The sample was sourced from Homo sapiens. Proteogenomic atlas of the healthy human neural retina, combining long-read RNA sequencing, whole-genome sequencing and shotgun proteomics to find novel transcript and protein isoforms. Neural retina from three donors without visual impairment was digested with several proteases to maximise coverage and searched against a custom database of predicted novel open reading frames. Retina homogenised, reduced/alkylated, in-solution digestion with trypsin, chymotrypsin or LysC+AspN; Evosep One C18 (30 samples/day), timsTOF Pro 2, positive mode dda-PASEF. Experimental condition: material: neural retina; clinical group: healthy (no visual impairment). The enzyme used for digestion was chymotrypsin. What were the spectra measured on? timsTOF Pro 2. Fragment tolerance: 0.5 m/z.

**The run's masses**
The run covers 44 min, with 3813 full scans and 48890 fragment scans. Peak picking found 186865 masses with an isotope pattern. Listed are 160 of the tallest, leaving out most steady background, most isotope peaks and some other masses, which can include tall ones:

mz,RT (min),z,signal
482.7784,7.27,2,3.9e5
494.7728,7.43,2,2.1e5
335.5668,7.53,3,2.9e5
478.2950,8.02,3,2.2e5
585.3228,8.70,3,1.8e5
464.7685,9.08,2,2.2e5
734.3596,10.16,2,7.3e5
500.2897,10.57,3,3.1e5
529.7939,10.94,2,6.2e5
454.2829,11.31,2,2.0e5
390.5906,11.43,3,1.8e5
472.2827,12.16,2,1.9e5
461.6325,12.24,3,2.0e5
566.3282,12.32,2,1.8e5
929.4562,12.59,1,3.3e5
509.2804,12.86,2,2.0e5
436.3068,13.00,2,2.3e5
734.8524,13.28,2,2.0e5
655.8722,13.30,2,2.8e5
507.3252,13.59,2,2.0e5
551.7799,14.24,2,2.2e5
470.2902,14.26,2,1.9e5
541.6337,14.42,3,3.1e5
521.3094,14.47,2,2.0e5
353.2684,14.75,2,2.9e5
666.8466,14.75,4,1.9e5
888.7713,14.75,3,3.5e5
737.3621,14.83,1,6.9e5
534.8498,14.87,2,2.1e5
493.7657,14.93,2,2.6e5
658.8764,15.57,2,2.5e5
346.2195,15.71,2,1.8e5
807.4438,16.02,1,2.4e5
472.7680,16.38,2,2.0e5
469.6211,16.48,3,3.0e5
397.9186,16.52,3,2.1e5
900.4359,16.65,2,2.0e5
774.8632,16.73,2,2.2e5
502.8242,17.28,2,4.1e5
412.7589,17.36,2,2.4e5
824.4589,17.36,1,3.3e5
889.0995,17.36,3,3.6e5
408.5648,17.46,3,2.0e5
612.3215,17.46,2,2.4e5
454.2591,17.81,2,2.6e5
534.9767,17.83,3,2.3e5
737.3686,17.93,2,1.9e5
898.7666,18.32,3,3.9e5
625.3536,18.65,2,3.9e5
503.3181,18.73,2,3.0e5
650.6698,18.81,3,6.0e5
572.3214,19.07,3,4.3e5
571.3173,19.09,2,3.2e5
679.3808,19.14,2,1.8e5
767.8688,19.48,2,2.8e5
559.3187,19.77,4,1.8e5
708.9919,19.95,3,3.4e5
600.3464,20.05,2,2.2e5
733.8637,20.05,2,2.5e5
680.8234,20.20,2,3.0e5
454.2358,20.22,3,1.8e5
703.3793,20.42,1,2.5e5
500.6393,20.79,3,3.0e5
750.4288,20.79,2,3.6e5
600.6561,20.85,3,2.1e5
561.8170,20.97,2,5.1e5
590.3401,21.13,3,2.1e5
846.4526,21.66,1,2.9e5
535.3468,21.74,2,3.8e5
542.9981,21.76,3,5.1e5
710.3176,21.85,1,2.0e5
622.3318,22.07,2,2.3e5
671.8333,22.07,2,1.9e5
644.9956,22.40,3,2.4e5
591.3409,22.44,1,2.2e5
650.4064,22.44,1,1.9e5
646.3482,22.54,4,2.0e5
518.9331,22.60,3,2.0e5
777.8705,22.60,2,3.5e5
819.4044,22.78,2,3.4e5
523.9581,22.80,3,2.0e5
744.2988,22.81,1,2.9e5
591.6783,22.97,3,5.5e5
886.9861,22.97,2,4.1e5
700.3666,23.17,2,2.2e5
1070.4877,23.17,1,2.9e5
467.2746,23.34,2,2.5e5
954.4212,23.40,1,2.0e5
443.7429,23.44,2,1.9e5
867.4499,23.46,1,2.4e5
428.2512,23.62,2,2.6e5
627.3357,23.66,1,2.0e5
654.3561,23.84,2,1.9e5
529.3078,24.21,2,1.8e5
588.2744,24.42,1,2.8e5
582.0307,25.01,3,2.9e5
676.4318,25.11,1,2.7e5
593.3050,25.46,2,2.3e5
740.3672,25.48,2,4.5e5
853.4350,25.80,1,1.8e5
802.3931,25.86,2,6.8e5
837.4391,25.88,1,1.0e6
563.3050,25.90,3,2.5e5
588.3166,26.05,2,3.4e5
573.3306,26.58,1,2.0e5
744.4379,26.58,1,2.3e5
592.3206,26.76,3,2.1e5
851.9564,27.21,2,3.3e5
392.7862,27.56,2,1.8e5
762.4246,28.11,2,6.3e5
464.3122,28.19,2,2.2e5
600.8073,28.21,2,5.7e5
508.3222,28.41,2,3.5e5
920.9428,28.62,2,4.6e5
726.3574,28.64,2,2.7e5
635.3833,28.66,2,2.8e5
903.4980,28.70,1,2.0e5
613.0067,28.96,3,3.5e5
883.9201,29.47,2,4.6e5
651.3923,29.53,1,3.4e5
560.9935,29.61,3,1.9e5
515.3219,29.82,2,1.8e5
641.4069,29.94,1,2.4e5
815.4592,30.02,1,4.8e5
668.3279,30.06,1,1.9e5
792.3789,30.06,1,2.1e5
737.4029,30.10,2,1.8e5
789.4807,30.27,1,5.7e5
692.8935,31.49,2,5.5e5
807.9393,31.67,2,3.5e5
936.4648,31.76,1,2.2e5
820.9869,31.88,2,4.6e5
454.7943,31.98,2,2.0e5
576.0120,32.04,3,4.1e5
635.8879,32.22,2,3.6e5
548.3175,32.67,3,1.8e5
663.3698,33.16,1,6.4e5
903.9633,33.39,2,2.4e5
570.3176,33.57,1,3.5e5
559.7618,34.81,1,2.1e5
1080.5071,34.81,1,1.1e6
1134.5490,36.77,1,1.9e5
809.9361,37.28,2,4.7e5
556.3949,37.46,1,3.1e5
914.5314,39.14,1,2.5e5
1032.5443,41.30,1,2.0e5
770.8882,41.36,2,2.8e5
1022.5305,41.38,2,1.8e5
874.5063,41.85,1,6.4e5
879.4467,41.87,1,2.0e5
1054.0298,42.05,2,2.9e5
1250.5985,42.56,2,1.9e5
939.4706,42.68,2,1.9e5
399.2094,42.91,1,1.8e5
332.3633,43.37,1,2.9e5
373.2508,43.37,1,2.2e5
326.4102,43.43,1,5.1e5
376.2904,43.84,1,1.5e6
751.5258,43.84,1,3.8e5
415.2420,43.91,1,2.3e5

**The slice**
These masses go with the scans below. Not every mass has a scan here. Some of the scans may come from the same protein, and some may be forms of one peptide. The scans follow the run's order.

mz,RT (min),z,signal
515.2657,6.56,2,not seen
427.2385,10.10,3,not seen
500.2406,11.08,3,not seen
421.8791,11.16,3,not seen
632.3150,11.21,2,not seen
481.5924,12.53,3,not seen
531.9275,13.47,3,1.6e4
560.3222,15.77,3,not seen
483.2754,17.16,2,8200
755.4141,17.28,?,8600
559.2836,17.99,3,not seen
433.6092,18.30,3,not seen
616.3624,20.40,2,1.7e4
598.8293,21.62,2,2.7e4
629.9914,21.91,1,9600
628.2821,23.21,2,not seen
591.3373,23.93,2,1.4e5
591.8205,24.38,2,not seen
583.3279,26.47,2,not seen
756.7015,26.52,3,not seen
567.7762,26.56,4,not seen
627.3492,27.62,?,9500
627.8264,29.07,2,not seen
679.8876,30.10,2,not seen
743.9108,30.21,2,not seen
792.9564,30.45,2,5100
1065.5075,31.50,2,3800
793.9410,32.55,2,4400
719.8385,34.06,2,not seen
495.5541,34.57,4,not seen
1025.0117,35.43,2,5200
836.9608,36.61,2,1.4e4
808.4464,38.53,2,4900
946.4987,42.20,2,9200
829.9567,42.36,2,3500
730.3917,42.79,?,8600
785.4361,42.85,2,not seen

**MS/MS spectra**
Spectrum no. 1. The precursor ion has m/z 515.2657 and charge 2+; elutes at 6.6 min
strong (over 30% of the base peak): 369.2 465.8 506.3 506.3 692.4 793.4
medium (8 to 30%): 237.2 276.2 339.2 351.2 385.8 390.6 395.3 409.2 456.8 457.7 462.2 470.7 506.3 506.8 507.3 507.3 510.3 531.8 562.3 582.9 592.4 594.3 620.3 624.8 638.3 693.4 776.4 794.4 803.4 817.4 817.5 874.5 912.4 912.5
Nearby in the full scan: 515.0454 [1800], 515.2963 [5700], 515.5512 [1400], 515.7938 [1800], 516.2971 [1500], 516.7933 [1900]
Fragment matches: {"369.2": "y4", "692.4": "y7 +SVH", "793.4": "y8 +T", "465.8": "y9²⁺ +H", "237.2": "b2 +VH", "817.4": "b8", "874.5": "b9 +G", "351.2": "y4-H2O", "912.5": "y9-H2O", "693.4": "y7 isotope", "794.4": "y8 isotope"}
Rank 1: VHTSVHGVGH
Match confidence: 0.98
Could also be: -

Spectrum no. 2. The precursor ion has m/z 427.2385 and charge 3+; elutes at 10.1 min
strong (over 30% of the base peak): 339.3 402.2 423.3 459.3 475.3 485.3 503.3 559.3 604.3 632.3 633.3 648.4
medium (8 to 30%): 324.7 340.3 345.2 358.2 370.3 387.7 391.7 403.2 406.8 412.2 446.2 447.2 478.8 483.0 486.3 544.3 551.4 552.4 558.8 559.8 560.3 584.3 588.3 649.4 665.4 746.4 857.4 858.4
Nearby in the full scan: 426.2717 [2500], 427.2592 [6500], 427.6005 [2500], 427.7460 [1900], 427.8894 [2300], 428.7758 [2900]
Fragment matches: {"423.3": "y3 +IKY", "551.4": "y4 +K", "648.4": "y5 +P", "324.7": "y5²⁺", "345.2": "b3 +RTS", "402.2": "b4 +G", "503.3": "b5 +T", "632.3": "b6 +E", "857.4": "b8 +PK", "403.2": "b4 isotope", "633.3": "b6 isotope", "649.4": "y5 isotope"}
Rank 1: RTSGTEPKIKY
Match confidence: 0.99
Could also be: -

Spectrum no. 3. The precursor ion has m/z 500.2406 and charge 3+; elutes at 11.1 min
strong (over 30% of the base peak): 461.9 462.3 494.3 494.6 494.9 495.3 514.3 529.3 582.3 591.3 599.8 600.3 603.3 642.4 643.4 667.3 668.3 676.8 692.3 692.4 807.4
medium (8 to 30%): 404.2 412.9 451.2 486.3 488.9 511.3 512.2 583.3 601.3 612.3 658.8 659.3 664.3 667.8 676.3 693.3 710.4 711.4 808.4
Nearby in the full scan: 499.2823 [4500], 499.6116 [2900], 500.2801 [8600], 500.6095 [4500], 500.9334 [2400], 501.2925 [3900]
Fragment matches: {"511.3": "y4", "582.3": "y5 +A", "710.4": "y6 +K", "807.4": "y7 +P", "404.2": "y7²⁺", "599.8": "y10²⁺ +NNY", "462.3": "y12³⁺ +GK", "529.3": "b5", "603.3": "b11²⁺", "667.3": "b12²⁺ +K", "664.3": "y11²⁺ or a6", "692.3": "b6 or y12²⁺", "583.3": "y5 isotope", "808.4": "y7 isotope"}
Rank 1: DGKNNYPKAC(cam)GKF
Match confidence: 0.99
Could also be: -

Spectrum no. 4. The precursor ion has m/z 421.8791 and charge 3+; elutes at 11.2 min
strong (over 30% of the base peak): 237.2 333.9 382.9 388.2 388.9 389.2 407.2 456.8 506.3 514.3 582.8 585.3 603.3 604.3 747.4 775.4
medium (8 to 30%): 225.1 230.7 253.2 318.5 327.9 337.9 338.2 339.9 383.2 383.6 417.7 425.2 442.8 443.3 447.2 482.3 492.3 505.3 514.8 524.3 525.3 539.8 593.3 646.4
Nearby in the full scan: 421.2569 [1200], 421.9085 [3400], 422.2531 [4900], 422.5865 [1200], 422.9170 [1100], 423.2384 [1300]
Compared with scan 1, this peptide measures about 234.10 Da heavier. The peaks in common include that scan's b2. Moved by the same mass, divided by the ion's charge: scan 1's y4 to 603.3 (y6 here), y9²⁺ to 582.8 (y11²⁺ here).
Fragment matches: {"253.2": "y2 +SF", "447.2": "y4 +GH", "603.3": "y6 +GV", "514.3": "y10²⁺", "582.8": "y11²⁺ +H", "389.2": "y11³⁺", "237.2": "b2 +VH", "338.2": "b3 +T", "425.2": "b4 +S", "524.3": "b5 +V", "506.3": "b10²⁺", "407.2": "b4-H2O"}
Rank 1: VHTSVHGVGHSF
Match confidence: 0.99
Could also be: -

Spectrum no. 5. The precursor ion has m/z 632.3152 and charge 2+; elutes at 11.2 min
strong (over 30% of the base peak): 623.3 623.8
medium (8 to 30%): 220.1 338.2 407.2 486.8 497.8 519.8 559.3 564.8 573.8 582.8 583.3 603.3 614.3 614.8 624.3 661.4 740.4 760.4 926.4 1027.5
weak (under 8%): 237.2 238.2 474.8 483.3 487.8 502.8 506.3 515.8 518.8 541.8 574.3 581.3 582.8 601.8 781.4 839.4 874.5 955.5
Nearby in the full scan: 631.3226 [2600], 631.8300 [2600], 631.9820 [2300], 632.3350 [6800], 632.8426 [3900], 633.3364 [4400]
Same neutral mass as scan 4, in a different charge state and at about the same time. The peaks in common include that scan's b2, b3, y6 and y11²⁺.
Fragment matches: {"603.3": "y6", "740.4": "y7 +H", "839.4": "y8 +V", "926.4": "y9 +S", "1027.5": "y10 +T", "582.8": "y11²⁺ +H", "237.2": "b2 +VH", "338.2": "b3 +T", "661.4": "b6 +SVH", "874.5": "b9 +GVG", "573.8": "y11-H2O²⁺", "220.1": "b2-NH3", "407.2": "b4-H2O", "506.3": "b5-H2O", "623.3": "prec-H2O²⁺"}
Rank 1: VHTSVHGVGHSF
Match confidence: 0.99
Could also be: -

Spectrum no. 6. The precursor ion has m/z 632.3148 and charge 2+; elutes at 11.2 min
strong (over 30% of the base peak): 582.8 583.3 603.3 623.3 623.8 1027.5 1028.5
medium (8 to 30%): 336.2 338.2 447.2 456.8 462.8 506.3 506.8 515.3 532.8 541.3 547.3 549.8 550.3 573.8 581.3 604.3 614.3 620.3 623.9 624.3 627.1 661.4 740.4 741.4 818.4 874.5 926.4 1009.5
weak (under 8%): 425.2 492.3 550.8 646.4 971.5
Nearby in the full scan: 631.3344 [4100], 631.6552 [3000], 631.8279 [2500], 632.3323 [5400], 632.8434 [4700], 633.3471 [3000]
The same neutral mass as scan 4, in a different charge state and at about the same time. The peaks in common include scan 4's b3, b4, y4, y6 and y11²⁺.
Fragment matches: {"447.2": "y4", "603.3": "y6 +GV", "740.4": "y7 +H", "926.4": "y9 +SV", "1027.5": "y10 +T", "582.8": "y11²⁺ +H", "338.2": "b3 +VHT", "425.2": "b4 +S", "661.4": "b6 +VH", "874.5": "b9 +GVG", "549.8": "b11²⁺ +HS", "1009.5": "y10-H2O", "506.3": "b5-H2O", "623.3": "prec-H2O²⁺", "604.3": "y6 isotope", "1028.5": "y10 isotope"}
Rank 1: VHTSVHGVGHSF
Match confidence: 0.99
Could also be: -

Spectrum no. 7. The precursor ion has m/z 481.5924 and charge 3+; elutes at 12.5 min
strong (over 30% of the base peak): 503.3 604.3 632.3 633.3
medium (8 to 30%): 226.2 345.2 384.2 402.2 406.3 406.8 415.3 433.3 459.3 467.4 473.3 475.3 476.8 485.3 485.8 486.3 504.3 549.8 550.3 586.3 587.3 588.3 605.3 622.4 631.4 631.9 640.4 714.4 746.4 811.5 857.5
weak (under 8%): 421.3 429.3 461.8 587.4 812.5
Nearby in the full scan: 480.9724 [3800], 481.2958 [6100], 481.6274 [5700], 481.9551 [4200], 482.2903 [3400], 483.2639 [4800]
Compared with scan 2, this peptide measures about 163.06 Da heavier. Recurring here: scan 2's b4, b5, b6 and b8. Moved by the same mass, divided by the ion's charge: that scan's y3 to 586.3 (y4 here), y4 to 714.4 (y5 here), y5 to 811.5 (y6 here), y5²⁺ to 406.3 (y6²⁺ here).
Fragment matches: {"473.3": "y3 +KYY", "586.3": "y4 +I", "714.4": "y5 +K", "811.5": "y6 +P", "406.3": "y6²⁺", "402.2": "b4", "503.3": "b5 +T", "632.3": "b6 +E", "857.5": "b8 +PK", "429.3": "b8²⁺", "485.8": "b9²⁺ +I", "631.4": "b11²⁺ +KY", "461.8": "y7-H2O²⁺", "384.2": "b4-H2O", "485.3": "b5-H2O", "476.8": "b9-H2O²⁺", "622.4": "b11-H2O²⁺", "475.3": "a5", "345.2": "y2 or b3", "549.8": "y9²⁺ or b10²⁺", "504.3": "b5 isotope", "633.3": "b6 isotope", "812.5": "y6 isotope"}
Rank 1: RTSGTEPKIKYY
Match confidence: 0.99
Could also be: -

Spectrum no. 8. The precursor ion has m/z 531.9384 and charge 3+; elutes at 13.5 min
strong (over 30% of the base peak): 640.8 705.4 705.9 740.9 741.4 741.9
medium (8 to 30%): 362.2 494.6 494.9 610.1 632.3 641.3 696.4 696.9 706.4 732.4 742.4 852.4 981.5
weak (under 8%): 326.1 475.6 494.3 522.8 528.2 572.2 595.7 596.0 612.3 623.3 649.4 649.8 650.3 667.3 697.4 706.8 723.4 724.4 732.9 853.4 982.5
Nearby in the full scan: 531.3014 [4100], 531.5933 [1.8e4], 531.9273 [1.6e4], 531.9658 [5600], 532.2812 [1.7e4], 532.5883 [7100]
Fragment matches: {"326.1": "y2 +C(cam)F", "723.4": "y5 +LRK", "362.2": "y5²⁺", "852.4": "y6 +E", "981.5": "y7 +E", "612.3": "y9²⁺ +NK", "640.8": "y10²⁺ +G", "740.9": "y12²⁺ +AE", "494.6": "y12³⁺", "696.4": "y11-H2O²⁺", "724.4": "b7-H2O", "705.4": "y11²⁺ or y5-H2O", "982.5": "y7 isotope"}
Rank 1: IAEGNKEELRKC(cam)F
Match confidence: 0.99
Could also be: -

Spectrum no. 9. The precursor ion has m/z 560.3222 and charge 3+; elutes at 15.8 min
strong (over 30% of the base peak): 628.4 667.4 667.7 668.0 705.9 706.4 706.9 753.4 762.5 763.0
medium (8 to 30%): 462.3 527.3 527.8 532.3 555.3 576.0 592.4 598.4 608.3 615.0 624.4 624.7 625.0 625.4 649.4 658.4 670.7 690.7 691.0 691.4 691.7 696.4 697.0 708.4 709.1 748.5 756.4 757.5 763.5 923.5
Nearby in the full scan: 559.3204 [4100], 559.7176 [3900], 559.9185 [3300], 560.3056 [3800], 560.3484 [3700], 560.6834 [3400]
Fragment matches: {"625.4": "y5", "753.4": "y6 +K", "923.5": "y8 +GI", "462.3": "y8²⁺", "527.3": "b5", "628.4": "b6 +T", "756.4": "b7 +K", "527.8": "b10²⁺ +GIK", "649.4": "b12²⁺ +QD", "705.9": "b13²⁺ +L", "762.5": "b14²⁺ +I", "608.3": "y5-NH3"}
Rank 1: ARGLETKGIKQDLIH
Match confidence: 0.99
Could also be: -

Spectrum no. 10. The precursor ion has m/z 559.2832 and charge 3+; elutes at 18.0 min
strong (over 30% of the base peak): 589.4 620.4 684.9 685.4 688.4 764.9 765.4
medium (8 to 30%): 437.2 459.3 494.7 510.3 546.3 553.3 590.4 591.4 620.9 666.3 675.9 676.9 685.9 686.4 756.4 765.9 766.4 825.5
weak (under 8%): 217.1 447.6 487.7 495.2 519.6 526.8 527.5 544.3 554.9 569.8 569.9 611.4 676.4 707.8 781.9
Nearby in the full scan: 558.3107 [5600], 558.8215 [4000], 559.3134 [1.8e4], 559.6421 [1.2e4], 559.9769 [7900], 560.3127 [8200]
Fragment matches: {"589.4": "y5", "688.4": "y6 +V", "825.5": "y7 +H", "569.9": "y11²⁺", "620.4": "y12²⁺ +T", "684.9": "y13²⁺ +E", "764.9": "y14²⁺ +C(cam)", "437.2": "b3 +FC(cam)E", "666.3": "b6 +TGA", "494.7": "b9²⁺ +GKH", "544.3": "b10²⁺ +V", "611.4": "y12-H2O²⁺", "675.9": "y13-H2O²⁺", "510.3": "y14³⁺ or a4", "553.3": "prec-H2O³⁺", "590.4": "y5 isotope"}
Rank 1: FC(cam)ETGAGKHVPRAVF
Match confidence: 0.99
Could also be: -

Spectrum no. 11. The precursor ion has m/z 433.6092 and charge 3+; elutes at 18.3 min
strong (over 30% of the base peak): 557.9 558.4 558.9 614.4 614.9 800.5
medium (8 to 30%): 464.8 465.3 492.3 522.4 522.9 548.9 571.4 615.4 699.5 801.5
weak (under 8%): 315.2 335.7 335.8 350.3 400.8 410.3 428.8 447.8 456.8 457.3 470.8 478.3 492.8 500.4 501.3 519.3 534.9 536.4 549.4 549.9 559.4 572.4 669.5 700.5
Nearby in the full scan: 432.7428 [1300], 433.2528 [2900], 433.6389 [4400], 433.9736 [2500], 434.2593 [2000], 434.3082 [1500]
Fragment matches: {"500.4": "y4", "571.4": "y5 +A", "699.5": "y6 +K", "350.3": "y6²⁺", "800.5": "y7 +T", "464.8": "y8²⁺ +K", "522.4": "y9²⁺ +D", "557.9": "y10²⁺ +A", "614.4": "y11²⁺ +L", "478.3": "b9²⁺", "534.9": "b10²⁺ +I", "548.9": "y10-H2O²⁺", "572.4": "y5 isotope", "700.5": "y6 isotope", "801.5": "y7 isotope"}
Rank 1: ALADKTKARIVL
Match confidence: 0.99
Could also be: -

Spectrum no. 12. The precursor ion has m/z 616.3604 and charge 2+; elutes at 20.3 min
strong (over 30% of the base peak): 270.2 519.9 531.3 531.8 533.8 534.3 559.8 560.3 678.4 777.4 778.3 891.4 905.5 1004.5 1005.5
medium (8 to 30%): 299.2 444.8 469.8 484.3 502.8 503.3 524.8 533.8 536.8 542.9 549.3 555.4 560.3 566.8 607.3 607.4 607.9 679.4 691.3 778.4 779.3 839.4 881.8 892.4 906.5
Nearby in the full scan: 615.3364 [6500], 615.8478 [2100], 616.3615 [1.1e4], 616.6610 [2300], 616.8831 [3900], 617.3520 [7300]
Fragment matches: {"549.3": "y4", "678.4": "y5 +E", "777.4": "y6 +V", "905.5": "y7 +K", "1004.5": "y8 +V", "502.8": "y8²⁺", "559.8": "y10²⁺ +GG", "839.4": "b8", "484.3": "b9²⁺ +Q", "533.8": "b10²⁺ +V", "299.2": "a4", "531.3": "y4-H2O or y9²⁺", "607.4": "prec-H2O²⁺", "679.4": "y5 isotope", "778.3": "y6 isotope", "906.5": "y7 isotope", "1005.5": "y8 isotope"}
Rank 1: LGGVKVERQVF
Match confidence: 0.99
Could also be: -

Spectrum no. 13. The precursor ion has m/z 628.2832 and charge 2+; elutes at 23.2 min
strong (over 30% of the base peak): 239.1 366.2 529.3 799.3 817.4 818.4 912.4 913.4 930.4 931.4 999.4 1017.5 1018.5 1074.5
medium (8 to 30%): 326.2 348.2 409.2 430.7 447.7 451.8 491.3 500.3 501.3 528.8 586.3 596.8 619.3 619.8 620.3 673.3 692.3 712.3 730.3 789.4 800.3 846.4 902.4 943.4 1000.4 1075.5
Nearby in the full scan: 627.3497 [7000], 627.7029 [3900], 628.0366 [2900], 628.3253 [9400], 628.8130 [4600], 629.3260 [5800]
Fragment matches: {"239.1": "y2 +GY", "326.2": "y3 +S", "366.2": "b3 +DIH", "529.3": "b4 +Y", "586.3": "b5 +G", "673.3": "b6 +S", "730.3": "b7 +G", "817.4": "b8 +S", "409.2": "b8²⁺", "930.4": "b9 +L", "1017.5": "b10 +S", "1074.5": "b11 +G", "348.2": "b3-H2O", "712.3": "b7-H2O", "799.3": "b8-H2O", "912.4": "b9-H2O", "999.4": "b10-H2O", "789.4": "a8", "902.4": "a9", "619.3": "prec-H2O²⁺", "800.3": "b8-H2O isotope", "818.4": "b8 isotope", "913.4": "b9-H2O isotope", "931.4": "b9 isotope", "1000.4": "b10-H2O isotope", "1018.5": "b10 isotope", "1075.5": "b11 isotope"}
Rank 1: DIHYGSGSLSGY
Match confidence: 0.99
Could also be: -

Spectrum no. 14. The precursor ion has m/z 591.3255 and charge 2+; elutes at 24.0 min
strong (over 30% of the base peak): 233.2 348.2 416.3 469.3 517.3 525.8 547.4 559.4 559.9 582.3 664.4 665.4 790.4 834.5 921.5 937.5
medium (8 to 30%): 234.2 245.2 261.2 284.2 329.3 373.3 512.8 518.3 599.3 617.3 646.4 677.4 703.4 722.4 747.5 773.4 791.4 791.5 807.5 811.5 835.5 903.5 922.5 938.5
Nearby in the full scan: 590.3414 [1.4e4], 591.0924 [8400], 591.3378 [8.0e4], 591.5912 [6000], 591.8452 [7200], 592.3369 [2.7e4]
Fragment matches: {"245.2": "y2 +IL", "373.3": "y3 +K", "547.4": "y5 +SS", "646.4": "y6 +V", "747.5": "y7 +T", "834.5": "y8 +S", "921.5": "y9 +S", "261.2": "b2 +M(ox)L", "348.2": "b3 +S", "722.4": "b7", "937.5": "b9 +SK", "469.3": "b9²⁺", "525.8": "b10²⁺ +I", "903.5": "y9-H2O", "617.3": "b6-H2O", "233.2": "a2", "582.3": "prec-H2O²⁺", "835.5": "y8 isotope", "922.5": "y9 isotope", "938.5": "b9 isotope"}
Rank 1: M(ox)LSSTVSSKIL
Match confidence: 0.99
Could also be: -

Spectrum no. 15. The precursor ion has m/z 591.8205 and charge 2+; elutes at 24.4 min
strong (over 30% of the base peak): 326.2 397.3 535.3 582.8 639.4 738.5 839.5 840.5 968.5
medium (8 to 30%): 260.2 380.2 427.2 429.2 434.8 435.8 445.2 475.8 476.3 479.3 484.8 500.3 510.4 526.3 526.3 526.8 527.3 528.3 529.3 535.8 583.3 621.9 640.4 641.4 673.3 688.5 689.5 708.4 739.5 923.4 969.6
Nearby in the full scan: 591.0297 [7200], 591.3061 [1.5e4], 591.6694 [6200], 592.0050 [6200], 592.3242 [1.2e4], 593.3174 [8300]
Fragment matches: {"260.2": "y2 +KL", "397.3": "y3 +H", "510.4": "y4 +L", "639.4": "y5 +E", "738.5": "y6 +V", "839.5": "y7 +T", "968.5": "y8 +E", "484.8": "y8²⁺", "535.3": "y9²⁺ +T", "445.2": "b4", "673.3": "b6 +VE", "923.4": "b8 +LH", "380.2": "y3-NH3", "326.2": "b3-H2O", "427.2": "b4-H2O", "582.8": "prec-H2O²⁺", "640.4": "y5 isotope", "739.5": "y6 isotope", "969.6": "y8 isotope"}
Rank 1: (ac)-ATETVELHKL
Match confidence: 0.99
Could also be: -

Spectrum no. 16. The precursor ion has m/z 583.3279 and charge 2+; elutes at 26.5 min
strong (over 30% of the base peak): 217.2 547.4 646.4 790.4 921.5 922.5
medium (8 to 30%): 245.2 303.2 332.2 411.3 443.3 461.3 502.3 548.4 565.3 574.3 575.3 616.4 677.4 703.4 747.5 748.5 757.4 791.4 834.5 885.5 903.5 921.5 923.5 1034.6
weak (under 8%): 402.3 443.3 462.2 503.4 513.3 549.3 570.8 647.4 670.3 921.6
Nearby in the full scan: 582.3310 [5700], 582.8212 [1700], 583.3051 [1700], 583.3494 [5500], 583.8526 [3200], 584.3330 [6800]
Compared with scan 14, the neutral mass is about 16.00 Da lighter. Recurring here: scan 14's y5, y6, y7, y8 and y9. Shifted by that mass: scan 14's b3 to 332.2.
Fragment matches: {"547.4": "y5", "646.4": "y6 +V", "747.5": "y7 +T", "834.5": "y8 +S", "921.5": "y9 +S", "332.2": "b3 +MLS", "443.3": "y4-NH3", "402.3": "b4-NH3", "502.3": "b5-H2O", "217.2": "a2", "245.2": "b2 or y2", "461.3": "y9²⁺ or b9²⁺", "903.5": "b9-H2O or y9-H2O", "1034.6": "y10 or b10", "574.3": "prec-H2O²⁺", "548.4": "y5 isotope", "647.4": "y6 isotope", "748.5": "y7 isotope"}
Rank 1: MLSSTVSSKIL
Match confidence: 0.99
Could also be: -

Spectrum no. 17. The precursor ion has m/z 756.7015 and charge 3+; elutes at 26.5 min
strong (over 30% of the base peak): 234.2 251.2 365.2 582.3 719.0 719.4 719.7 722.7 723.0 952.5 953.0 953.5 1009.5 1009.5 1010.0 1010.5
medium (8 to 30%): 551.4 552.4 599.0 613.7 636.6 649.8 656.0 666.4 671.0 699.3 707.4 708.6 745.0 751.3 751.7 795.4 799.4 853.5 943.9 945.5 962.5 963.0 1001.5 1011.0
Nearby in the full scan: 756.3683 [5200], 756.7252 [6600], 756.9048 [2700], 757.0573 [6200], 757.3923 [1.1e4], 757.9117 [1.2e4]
Fragment matches: {"551.4": "y4", "666.4": "y5 +D", "795.4": "y6 +E", "953.0": "y16²⁺", "1009.5": "y17²⁺ +N", "719.4": "y18³⁺ +H", "251.2": "b2 +LH", "365.2": "b3 +N", "707.4": "b7", "582.3": "b11²⁺"}
Rank 1: LHNPSASINNDYFEDLKKY
Match confidence: 0.90
Could also be: -

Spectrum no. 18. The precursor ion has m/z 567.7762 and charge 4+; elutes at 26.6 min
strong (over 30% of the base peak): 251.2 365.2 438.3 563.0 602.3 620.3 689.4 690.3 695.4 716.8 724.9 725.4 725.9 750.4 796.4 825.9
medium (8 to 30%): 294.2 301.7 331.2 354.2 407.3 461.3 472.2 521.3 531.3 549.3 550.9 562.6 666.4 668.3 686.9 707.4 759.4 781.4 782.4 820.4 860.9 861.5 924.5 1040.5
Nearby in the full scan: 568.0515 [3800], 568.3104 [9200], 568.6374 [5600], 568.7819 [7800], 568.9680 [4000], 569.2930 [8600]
The same neutral mass as scan 17, at another charge and at about the same time. Shared peaks include scan 17's b2, b3, b7 and y5.
Fragment matches: {"438.3": "y3 +KKY", "666.4": "y5 +DL", "724.9": "y11²⁺", "781.4": "y12²⁺ +I", "251.2": "b2 +LH", "365.2": "b3 +N", "549.3": "b5 +PS", "620.3": "b6 +A", "707.4": "b7 +S", "354.2": "b7²⁺", "820.4": "b8 +I", "924.5": "y7-H2O", "531.3": "b5-H2O", "689.4": "b7-H2O", "521.3": "a5 or y12³⁺"}
Rank 1: LHNPSASINNDYFEDLKKY
Match confidence: 0.99
Could also be: -

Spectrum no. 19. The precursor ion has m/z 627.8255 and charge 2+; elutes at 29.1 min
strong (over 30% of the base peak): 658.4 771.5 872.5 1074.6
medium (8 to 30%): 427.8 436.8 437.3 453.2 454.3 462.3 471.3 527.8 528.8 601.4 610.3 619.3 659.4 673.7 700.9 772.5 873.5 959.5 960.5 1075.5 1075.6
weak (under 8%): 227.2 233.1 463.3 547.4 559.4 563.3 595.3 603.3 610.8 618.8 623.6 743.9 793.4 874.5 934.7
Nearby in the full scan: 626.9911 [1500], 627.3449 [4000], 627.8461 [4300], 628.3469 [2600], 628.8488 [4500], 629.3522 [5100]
Fragment matches: {"454.3": "b4", "601.4": "b5 +F", "658.4": "b6 +G", "771.5": "b7 +L", "872.5": "b8 +T", "436.8": "b8²⁺", "959.5": "b9 +S", "227.2": "b2-NH3", "437.3": "b4-NH3", "618.8": "prec-H2O²⁺", "659.4": "b6 isotope", "772.5": "b7 isotope", "873.5": "b8 isotope", "960.5": "b9 isotope"}
Rank 1: SRPIFGLTSNY
Match confidence: 0.99
Could also be: -

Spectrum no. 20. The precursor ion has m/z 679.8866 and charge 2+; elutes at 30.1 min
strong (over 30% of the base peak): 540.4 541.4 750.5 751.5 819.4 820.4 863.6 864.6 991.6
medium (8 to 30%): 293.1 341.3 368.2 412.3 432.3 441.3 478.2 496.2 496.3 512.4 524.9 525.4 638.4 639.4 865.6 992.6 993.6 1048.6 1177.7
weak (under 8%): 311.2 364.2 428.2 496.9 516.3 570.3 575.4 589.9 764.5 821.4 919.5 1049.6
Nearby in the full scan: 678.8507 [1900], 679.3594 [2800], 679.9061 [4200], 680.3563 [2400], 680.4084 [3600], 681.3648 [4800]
Fragment matches: {"311.2": "y2 +EY", "368.2": "y3 +G", "496.2": "y4 +Q", "819.4": "y7 +PLI", "441.3": "b5", "540.4": "b6 +V", "750.5": "b8 +PL", "863.6": "b9 +I", "432.3": "b9²⁺", "991.6": "b10 +Q", "1048.6": "b11 +G", "524.9": "b11²⁺", "1177.7": "b12 +E", "293.1": "y2-H2O", "478.2": "y4-H2O", "512.4": "a6", "541.4": "b6 isotope", "751.5": "b8 isotope", "820.4": "y7 isotope", "864.6": "b9 isotope", "1049.6": "b11 isotope"}
Rank 1: KAIGAVPLIQGEY
Match confidence: 0.99
Could also be: -

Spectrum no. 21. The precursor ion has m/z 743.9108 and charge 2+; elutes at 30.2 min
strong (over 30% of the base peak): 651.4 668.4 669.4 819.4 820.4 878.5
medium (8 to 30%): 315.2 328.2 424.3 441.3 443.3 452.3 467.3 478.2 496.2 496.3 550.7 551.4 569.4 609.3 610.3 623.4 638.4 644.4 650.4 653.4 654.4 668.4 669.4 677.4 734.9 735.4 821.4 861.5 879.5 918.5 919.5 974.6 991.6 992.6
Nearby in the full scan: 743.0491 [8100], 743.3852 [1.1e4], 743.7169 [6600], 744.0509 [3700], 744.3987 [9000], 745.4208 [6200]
Against scan 20, this peptide measures about 128.05 Da heavier. The peaks in common include scan 20's y4 and y7. Shifted by that mass: that scan's b5 to 569.4 (b6 here), b6 to 668.4 (b7 here), b8 to 878.5 (b9 here), b9 to 991.6 (b10 here).
Fragment matches: {"496.2": "y4", "609.3": "y5 +I", "819.4": "y7 +PL", "918.5": "y8 +V", "328.2": "b3 +QKA", "441.3": "b4 +I", "569.4": "b6 +GA", "668.4": "b7 +V", "878.5": "b9 +PL", "991.6": "b10 +I", "478.2": "y4-H2O", "424.3": "b4-NH3", "551.4": "b6-H2O", "650.4": "b7-H2O", "651.4": "b7-NH3", "861.5": "b9-NH3", "974.6": "b10-NH3", "734.9": "prec-H2O²⁺", "820.4": "y7 isotope", "879.5": "b9 isotope"}
Rank 1: QKAIGAVPLIQGEY
Match confidence: 0.99
Could also be: -

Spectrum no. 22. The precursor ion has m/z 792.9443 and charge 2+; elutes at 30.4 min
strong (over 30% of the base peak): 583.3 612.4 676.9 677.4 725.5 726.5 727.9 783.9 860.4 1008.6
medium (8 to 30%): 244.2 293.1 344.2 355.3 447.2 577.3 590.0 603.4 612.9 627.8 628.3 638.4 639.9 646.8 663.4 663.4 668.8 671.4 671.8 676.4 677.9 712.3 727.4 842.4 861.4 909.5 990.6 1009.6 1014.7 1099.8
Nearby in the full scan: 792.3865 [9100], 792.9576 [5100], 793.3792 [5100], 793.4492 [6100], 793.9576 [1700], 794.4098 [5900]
Fragment matches: {"577.3": "y5", "676.4": "y6 +V", "860.4": "y8 +PS", "355.3": "b3 +KIL", "612.4": "b5 +QE", "725.5": "b6 +L", "909.5": "b8 +PS", "1008.6": "b9 +V", "676.9": "b12²⁺ +SQE", "344.2": "y3-H2O", "842.4": "y8-H2O", "990.6": "b9-H2O", "783.9": "prec-H2O²⁺", "726.5": "b6 isotope", "861.4": "y8 isotope", "1009.6": "b9 isotope"}
Rank 1: KILQELPSVSQETL
Match confidence: 0.99
Could also be: -

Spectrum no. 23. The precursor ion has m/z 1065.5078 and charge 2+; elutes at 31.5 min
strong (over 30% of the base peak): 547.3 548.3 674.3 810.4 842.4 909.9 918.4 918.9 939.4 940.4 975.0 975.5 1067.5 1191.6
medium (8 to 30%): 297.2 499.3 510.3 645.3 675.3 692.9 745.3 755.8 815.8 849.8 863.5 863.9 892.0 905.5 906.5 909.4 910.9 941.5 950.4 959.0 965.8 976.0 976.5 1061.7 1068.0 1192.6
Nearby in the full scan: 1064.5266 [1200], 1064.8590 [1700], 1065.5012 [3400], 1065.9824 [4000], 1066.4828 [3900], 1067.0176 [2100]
Fragment matches: {"674.3": "y5", "745.3": "y6 +A", "842.4": "y7 +P", "939.4": "y8 +P", "547.3": "b5", "1191.6": "b11", "810.4": "b15²⁺", "918.4": "b17²⁺ +SE", "975.0": "b18²⁺ +L", "675.3": "y5 isotope", "940.4": "y8 isotope", "1192.6": "b11 isotope"}
Rank 1: HLPQAPPYTDAPPAYSELY
Match confidence: 0.90
Could also be: -

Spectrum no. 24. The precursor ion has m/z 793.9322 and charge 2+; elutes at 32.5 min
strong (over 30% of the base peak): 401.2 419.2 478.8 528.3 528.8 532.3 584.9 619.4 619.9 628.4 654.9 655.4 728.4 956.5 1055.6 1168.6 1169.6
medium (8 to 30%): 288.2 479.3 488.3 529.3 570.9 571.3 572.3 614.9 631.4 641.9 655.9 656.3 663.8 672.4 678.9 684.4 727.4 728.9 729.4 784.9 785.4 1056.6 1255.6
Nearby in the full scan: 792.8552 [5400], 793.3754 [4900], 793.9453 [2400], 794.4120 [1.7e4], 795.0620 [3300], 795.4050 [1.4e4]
Fragment matches: {"419.2": "y4", "532.3": "y5 +I", "631.4": "y6 +V", "571.3": "b5", "628.4": "b6 +G", "727.4": "b7 +V", "956.5": "b10 +SAA", "478.8": "b10²⁺", "1055.6": "b11 +V", "528.3": "b11²⁺", "1168.6": "b12 +I", "584.9": "b12²⁺", "1255.6": "b13 +S", "663.8": "b14²⁺ +A", "728.4": "b15²⁺ +E", "401.2": "y4-H2O", "684.4": "y7-H2O", "678.9": "y14-H2O²⁺", "784.9": "prec-H2O²⁺", "1056.6": "b11 isotope"}
Rank 1: VLDKDGVSAAVISAEL
Match confidence: 0.99
Could also be: -

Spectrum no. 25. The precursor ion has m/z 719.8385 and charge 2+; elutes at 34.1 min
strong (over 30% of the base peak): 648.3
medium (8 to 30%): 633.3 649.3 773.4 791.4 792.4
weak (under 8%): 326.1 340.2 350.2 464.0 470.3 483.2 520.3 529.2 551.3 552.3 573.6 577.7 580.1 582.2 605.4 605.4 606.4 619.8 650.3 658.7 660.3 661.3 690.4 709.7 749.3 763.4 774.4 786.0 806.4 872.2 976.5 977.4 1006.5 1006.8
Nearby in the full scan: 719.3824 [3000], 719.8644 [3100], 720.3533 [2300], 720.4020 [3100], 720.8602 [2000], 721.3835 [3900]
Fragment matches: {"326.1": "y2 +C(cam)F", "551.3": "y4 +PQ", "648.3": "y5 +P", "749.3": "y6 +T", "806.4": "y7 +G", "976.5": "y9 +GI", "350.2": "b3 +YGE", "520.3": "b5 +IG", "633.3": "b6 +I", "690.4": "b7 +G", "791.4": "b8 +T", "773.4": "b8-H2O", "605.4": "a6", "763.4": "a8", "649.3": "y5 isotope", "774.4": "b8-H2O isotope", "977.4": "y9 isotope"}
Rank 1: YGEIGIGTPPQC(cam)F
Match confidence: 0.99
Could also be: -

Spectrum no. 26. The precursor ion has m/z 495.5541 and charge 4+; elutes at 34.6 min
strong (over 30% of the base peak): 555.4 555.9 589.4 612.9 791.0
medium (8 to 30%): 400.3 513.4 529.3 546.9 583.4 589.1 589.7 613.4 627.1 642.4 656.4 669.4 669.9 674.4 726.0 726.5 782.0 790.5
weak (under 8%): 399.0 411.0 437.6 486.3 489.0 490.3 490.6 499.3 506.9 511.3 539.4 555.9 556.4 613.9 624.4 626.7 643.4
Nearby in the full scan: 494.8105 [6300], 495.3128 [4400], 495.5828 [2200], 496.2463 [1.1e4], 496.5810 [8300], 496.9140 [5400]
Fragment matches: {"506.9": "y8²⁺", "555.4": "y9²⁺ +P", "612.9": "y10²⁺ +D", "669.4": "y11²⁺ +I", "790.5": "y13²⁺ +EI", "589.4": "y15³⁺ +GK", "627.1": "y16³⁺ +I", "400.3": "b4", "642.4": "b6 +EI", "624.4": "b6-H2O", "529.3": "y4 or b5", "726.0": "b13²⁺ or y12²⁺", "643.4": "b6 isotope"}
Rank 1: TIGKEIIDPVLDRIRKL
Match confidence: 0.99
Could also be: -

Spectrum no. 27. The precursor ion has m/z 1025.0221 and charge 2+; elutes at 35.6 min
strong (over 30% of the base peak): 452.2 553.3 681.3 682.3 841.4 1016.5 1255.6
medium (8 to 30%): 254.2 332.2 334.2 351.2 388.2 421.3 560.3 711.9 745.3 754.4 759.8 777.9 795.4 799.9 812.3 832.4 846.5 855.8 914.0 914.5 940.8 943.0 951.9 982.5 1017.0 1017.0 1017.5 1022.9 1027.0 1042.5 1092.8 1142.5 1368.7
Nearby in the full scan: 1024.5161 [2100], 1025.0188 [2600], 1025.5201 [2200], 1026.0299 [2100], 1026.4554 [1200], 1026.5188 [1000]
Fragment matches: {"351.2": "y3 +QGF", "452.2": "y4 +T", "553.3": "y5 +T", "681.3": "y6 +Q", "1142.5": "b11", "1255.6": "b12 +I", "1368.7": "b13 +I", "914.0": "b17²⁺", "334.2": "y3-NH3", "795.4": "b8-H2O", "1016.5": "prec-H2O²⁺", "1017.0": "prec-NH3²⁺", "682.3": "y6 isotope"}
Rank 1: GPGISRMNDLTIIQTTQGF
Match confidence: 0.90
Could also be: -

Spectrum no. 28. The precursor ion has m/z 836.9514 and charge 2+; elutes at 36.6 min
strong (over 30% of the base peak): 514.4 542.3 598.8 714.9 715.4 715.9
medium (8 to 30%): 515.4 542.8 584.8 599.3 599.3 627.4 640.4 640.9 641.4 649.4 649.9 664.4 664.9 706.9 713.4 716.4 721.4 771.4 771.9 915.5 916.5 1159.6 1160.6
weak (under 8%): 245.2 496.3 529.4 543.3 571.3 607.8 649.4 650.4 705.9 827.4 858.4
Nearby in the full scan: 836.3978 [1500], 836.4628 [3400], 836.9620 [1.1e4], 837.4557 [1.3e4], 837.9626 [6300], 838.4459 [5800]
Fragment matches: {"514.4": "y5", "627.4": "y6 +L", "714.9": "y13²⁺", "245.2": "b2 +MI", "858.4": "b7", "1159.6": "b10 +STL", "664.4": "b12²⁺ +PA", "496.3": "y5-H2O", "705.9": "y13-H2O²⁺", "571.3": "b10-H2O²⁺", "771.4": "y14²⁺ or b14²⁺", "515.4": "y5 isotope", "1160.6": "b10 isotope"}
Rank 1: MIPC(cam)EKVSTLPAITL
Match confidence: 0.90
Could also be: -

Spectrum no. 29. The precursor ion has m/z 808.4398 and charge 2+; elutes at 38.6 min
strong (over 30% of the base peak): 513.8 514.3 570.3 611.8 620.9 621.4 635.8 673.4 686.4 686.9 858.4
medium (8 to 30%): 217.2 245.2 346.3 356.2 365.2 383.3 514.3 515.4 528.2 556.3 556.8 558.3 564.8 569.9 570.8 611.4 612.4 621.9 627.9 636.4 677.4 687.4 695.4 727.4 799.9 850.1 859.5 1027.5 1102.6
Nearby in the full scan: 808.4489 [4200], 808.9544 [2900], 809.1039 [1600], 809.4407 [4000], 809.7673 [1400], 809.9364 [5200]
Against scan 28, the neutral mass is about 57.02 Da lighter. Recurring here: that scan's b2 and y5. Shifted by that mass, divided by the ion's charge: that scan's b10 to 1102.6, b12²⁺ to 635.8, y13²⁺ to 686.4.
Fragment matches: {"346.3": "y3 +ITL", "514.3": "y5 +PA", "686.4": "y13²⁺", "245.2": "b2 +MI", "1102.6": "b10", "635.8": "b12²⁺ +PA", "556.3": "b5-H2O", "217.2": "a2", "515.4": "y5 isotope"}
Rank 1: MIPCEKVSTLPAITL
Match confidence: 0.80
Could also be: -

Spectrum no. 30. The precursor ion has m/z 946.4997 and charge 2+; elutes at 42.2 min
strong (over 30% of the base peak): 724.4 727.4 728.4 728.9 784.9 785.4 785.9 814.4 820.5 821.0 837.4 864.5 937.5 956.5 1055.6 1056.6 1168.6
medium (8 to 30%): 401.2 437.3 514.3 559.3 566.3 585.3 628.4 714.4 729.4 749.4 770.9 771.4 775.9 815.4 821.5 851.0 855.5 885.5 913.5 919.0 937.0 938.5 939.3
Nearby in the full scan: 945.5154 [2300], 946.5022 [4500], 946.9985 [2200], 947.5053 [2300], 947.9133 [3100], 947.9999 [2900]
Compared with scan 24, the neutral mass is about 305.13 Da heavier. Shared peaks include scan 24's b6, b7, b10, b11, b12 and b15²⁺. Shifted by that mass: scan 24's y4 to 724.4 (y7 here), y5 to 837.4 (y8 here).
Fragment matches: {"437.3": "y4", "566.3": "y5 +E", "724.4": "y7 +SA", "837.4": "y8 +I", "628.4": "b6", "727.4": "b7 +V", "814.4": "b8 +S", "885.5": "b9 +A", "956.5": "b10 +A", "1055.6": "b11 +V", "1168.6": "b12 +I", "728.4": "b15²⁺ +SAE", "784.9": "b16²⁺ +L", "820.5": "b17²⁺ or y8-NH3", "937.5": "prec-H2O²⁺", "815.4": "b8 isotope", "1056.6": "b11 isotope"}
Rank 1: VLDKDGVSAAVISAELASF
Match confidence: 0.99
Could also be: -

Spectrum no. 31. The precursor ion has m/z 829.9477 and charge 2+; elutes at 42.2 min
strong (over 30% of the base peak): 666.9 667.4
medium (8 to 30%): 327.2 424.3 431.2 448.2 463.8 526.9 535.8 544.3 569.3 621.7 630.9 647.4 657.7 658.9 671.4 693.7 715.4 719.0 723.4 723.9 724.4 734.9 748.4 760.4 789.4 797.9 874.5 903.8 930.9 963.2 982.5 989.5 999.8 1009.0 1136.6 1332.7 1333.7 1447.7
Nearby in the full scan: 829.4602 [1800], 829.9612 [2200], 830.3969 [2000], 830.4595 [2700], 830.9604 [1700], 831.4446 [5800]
Fragment matches: {"647.4": "y5", "760.4": "y6 +L", "874.5": "y7 +N", "989.5": "y8 +D", "1136.6": "y9 +F", "1332.7": "y11 +PV", "666.9": "y11²⁺", "723.4": "y12²⁺ +L", "327.2": "b3 +NVL", "424.3": "b4 +P"}
Rank 1: NVLPVFDNLMQQKL
Match confidence: 0.99
Could also be: -

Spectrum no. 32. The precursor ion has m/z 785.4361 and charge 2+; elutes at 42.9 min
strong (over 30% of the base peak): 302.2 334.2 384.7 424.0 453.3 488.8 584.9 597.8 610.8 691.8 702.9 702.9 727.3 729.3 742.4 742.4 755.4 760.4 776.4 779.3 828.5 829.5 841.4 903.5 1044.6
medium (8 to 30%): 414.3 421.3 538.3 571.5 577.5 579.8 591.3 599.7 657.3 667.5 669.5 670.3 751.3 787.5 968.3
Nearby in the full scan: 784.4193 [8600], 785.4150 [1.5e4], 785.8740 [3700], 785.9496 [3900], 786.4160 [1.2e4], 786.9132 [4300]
Fragment matches: -
Rank 1: no confident match

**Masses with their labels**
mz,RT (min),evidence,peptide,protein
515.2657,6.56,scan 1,VHTSVHGVGH,PGM2
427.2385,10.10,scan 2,RTSGTEPKIKY,PGM2 (or a close relative)
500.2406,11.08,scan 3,DGKNNYPKAC(cam)GKF,PGM2
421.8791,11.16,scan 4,VHTSVHGVGHSF,PGM2
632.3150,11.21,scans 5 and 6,VHTSVHGVGHSF,PGM2
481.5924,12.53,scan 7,RTSGTEPKIKYY,PGM2 (or a close relative)
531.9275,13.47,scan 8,IAEGNKEELRKC(cam)F,PGM2
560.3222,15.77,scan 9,ARGLETKGIKQDLIH,SARNP
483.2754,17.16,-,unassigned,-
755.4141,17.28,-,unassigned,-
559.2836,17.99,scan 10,FC(cam)ETGAGKHVPRAVF,TUBA4A
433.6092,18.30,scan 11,ALADKTKARIVL,PGM2
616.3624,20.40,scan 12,LGGVKVERQVF,CTSD
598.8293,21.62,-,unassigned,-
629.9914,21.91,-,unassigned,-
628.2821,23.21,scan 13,DIHYGSGSLSGY,CTSD
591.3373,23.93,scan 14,M(ox)LSSTVSSKIL,PGM2
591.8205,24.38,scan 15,(ac)-ATETVELHKL,SARNP
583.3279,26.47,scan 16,MLSSTVSSKIL,PGM2
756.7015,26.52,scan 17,LHNPSASINNDYFEDLKKY,PGM2
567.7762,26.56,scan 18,LHNPSASINNDYFEDLKKY,PGM2
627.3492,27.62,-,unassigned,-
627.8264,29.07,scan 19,SRPIFGLTSNY,IWS1
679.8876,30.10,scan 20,KAIGAVPLIQGEY,CTSD
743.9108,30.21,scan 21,QKAIGAVPLIQGEY,CTSD
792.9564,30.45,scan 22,KILQELPSVSQETL,IWS1
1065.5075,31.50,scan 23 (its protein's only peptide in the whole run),HLPQAPPYTDAPPAYSELY,DAZAP2 (rests on one peptide)
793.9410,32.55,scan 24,VLDKDGVSAAVISAEL,PGM2
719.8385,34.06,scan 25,YGEIGIGTPPQC(cam)F,CTSD
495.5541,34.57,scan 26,TIGKEIIDPVLDRIRKL,TUBA4A
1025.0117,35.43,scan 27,GPGISRMNDLTIIQTTQGF,PGM2
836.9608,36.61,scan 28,MIPC(cam)EKVSTLPAITL,CTSD
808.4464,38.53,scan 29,MIPCEKVSTLPAITL (uncertain),"CTSD, if the peptide is right"
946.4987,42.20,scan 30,VLDKDGVSAAVISAELASF,PGM2
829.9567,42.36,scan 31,NVLPVFDNLMQQKL,CTSD
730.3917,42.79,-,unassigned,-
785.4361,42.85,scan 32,unassigned,-

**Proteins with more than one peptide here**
- Scans 1, 2, 3, 4, 5, 6, 7, 8, 11, 14, 16, 17, 18, 24, 27 and 30: 12 peptides of Phosphopentomutase (PGM2, Q96G03). These scans cover residues 39-51, 67-85, 218-236, 251-262, 308-319, 374-384, 435-453, 501-513 and 558-569 of its 612 residues. 2 of the peptides could also come from a close relative.
- Scans 9 and 15: 2 peptides of SAP domain-containing ribonucleoprotein (SARNP, P82979). These scans cover residues 2-11 and 22-36 of its 210 residues.
- Scans 10 and 26: 2 peptides of Tubulin alpha-4A chain (TUBA4A, P68366). These scans cover residues 53-67 and 109-125 of its 448 residues.
- Scans 12, 13, 20, 21, 25, 28 and 31: 7 peptides of Cathepsin D (CTSD, P07339). These scans cover residues 80-92, 139-150, 169-179, 210-223 and 312-340 of its 412 residues. Scan 29 may belong here too.
- Scans 19 and 22: 2 peptides of Protein IWS1 homolog (IWS1, Q96ST2). These scans cover residues 639-652 and 686-696 of its 819 residues.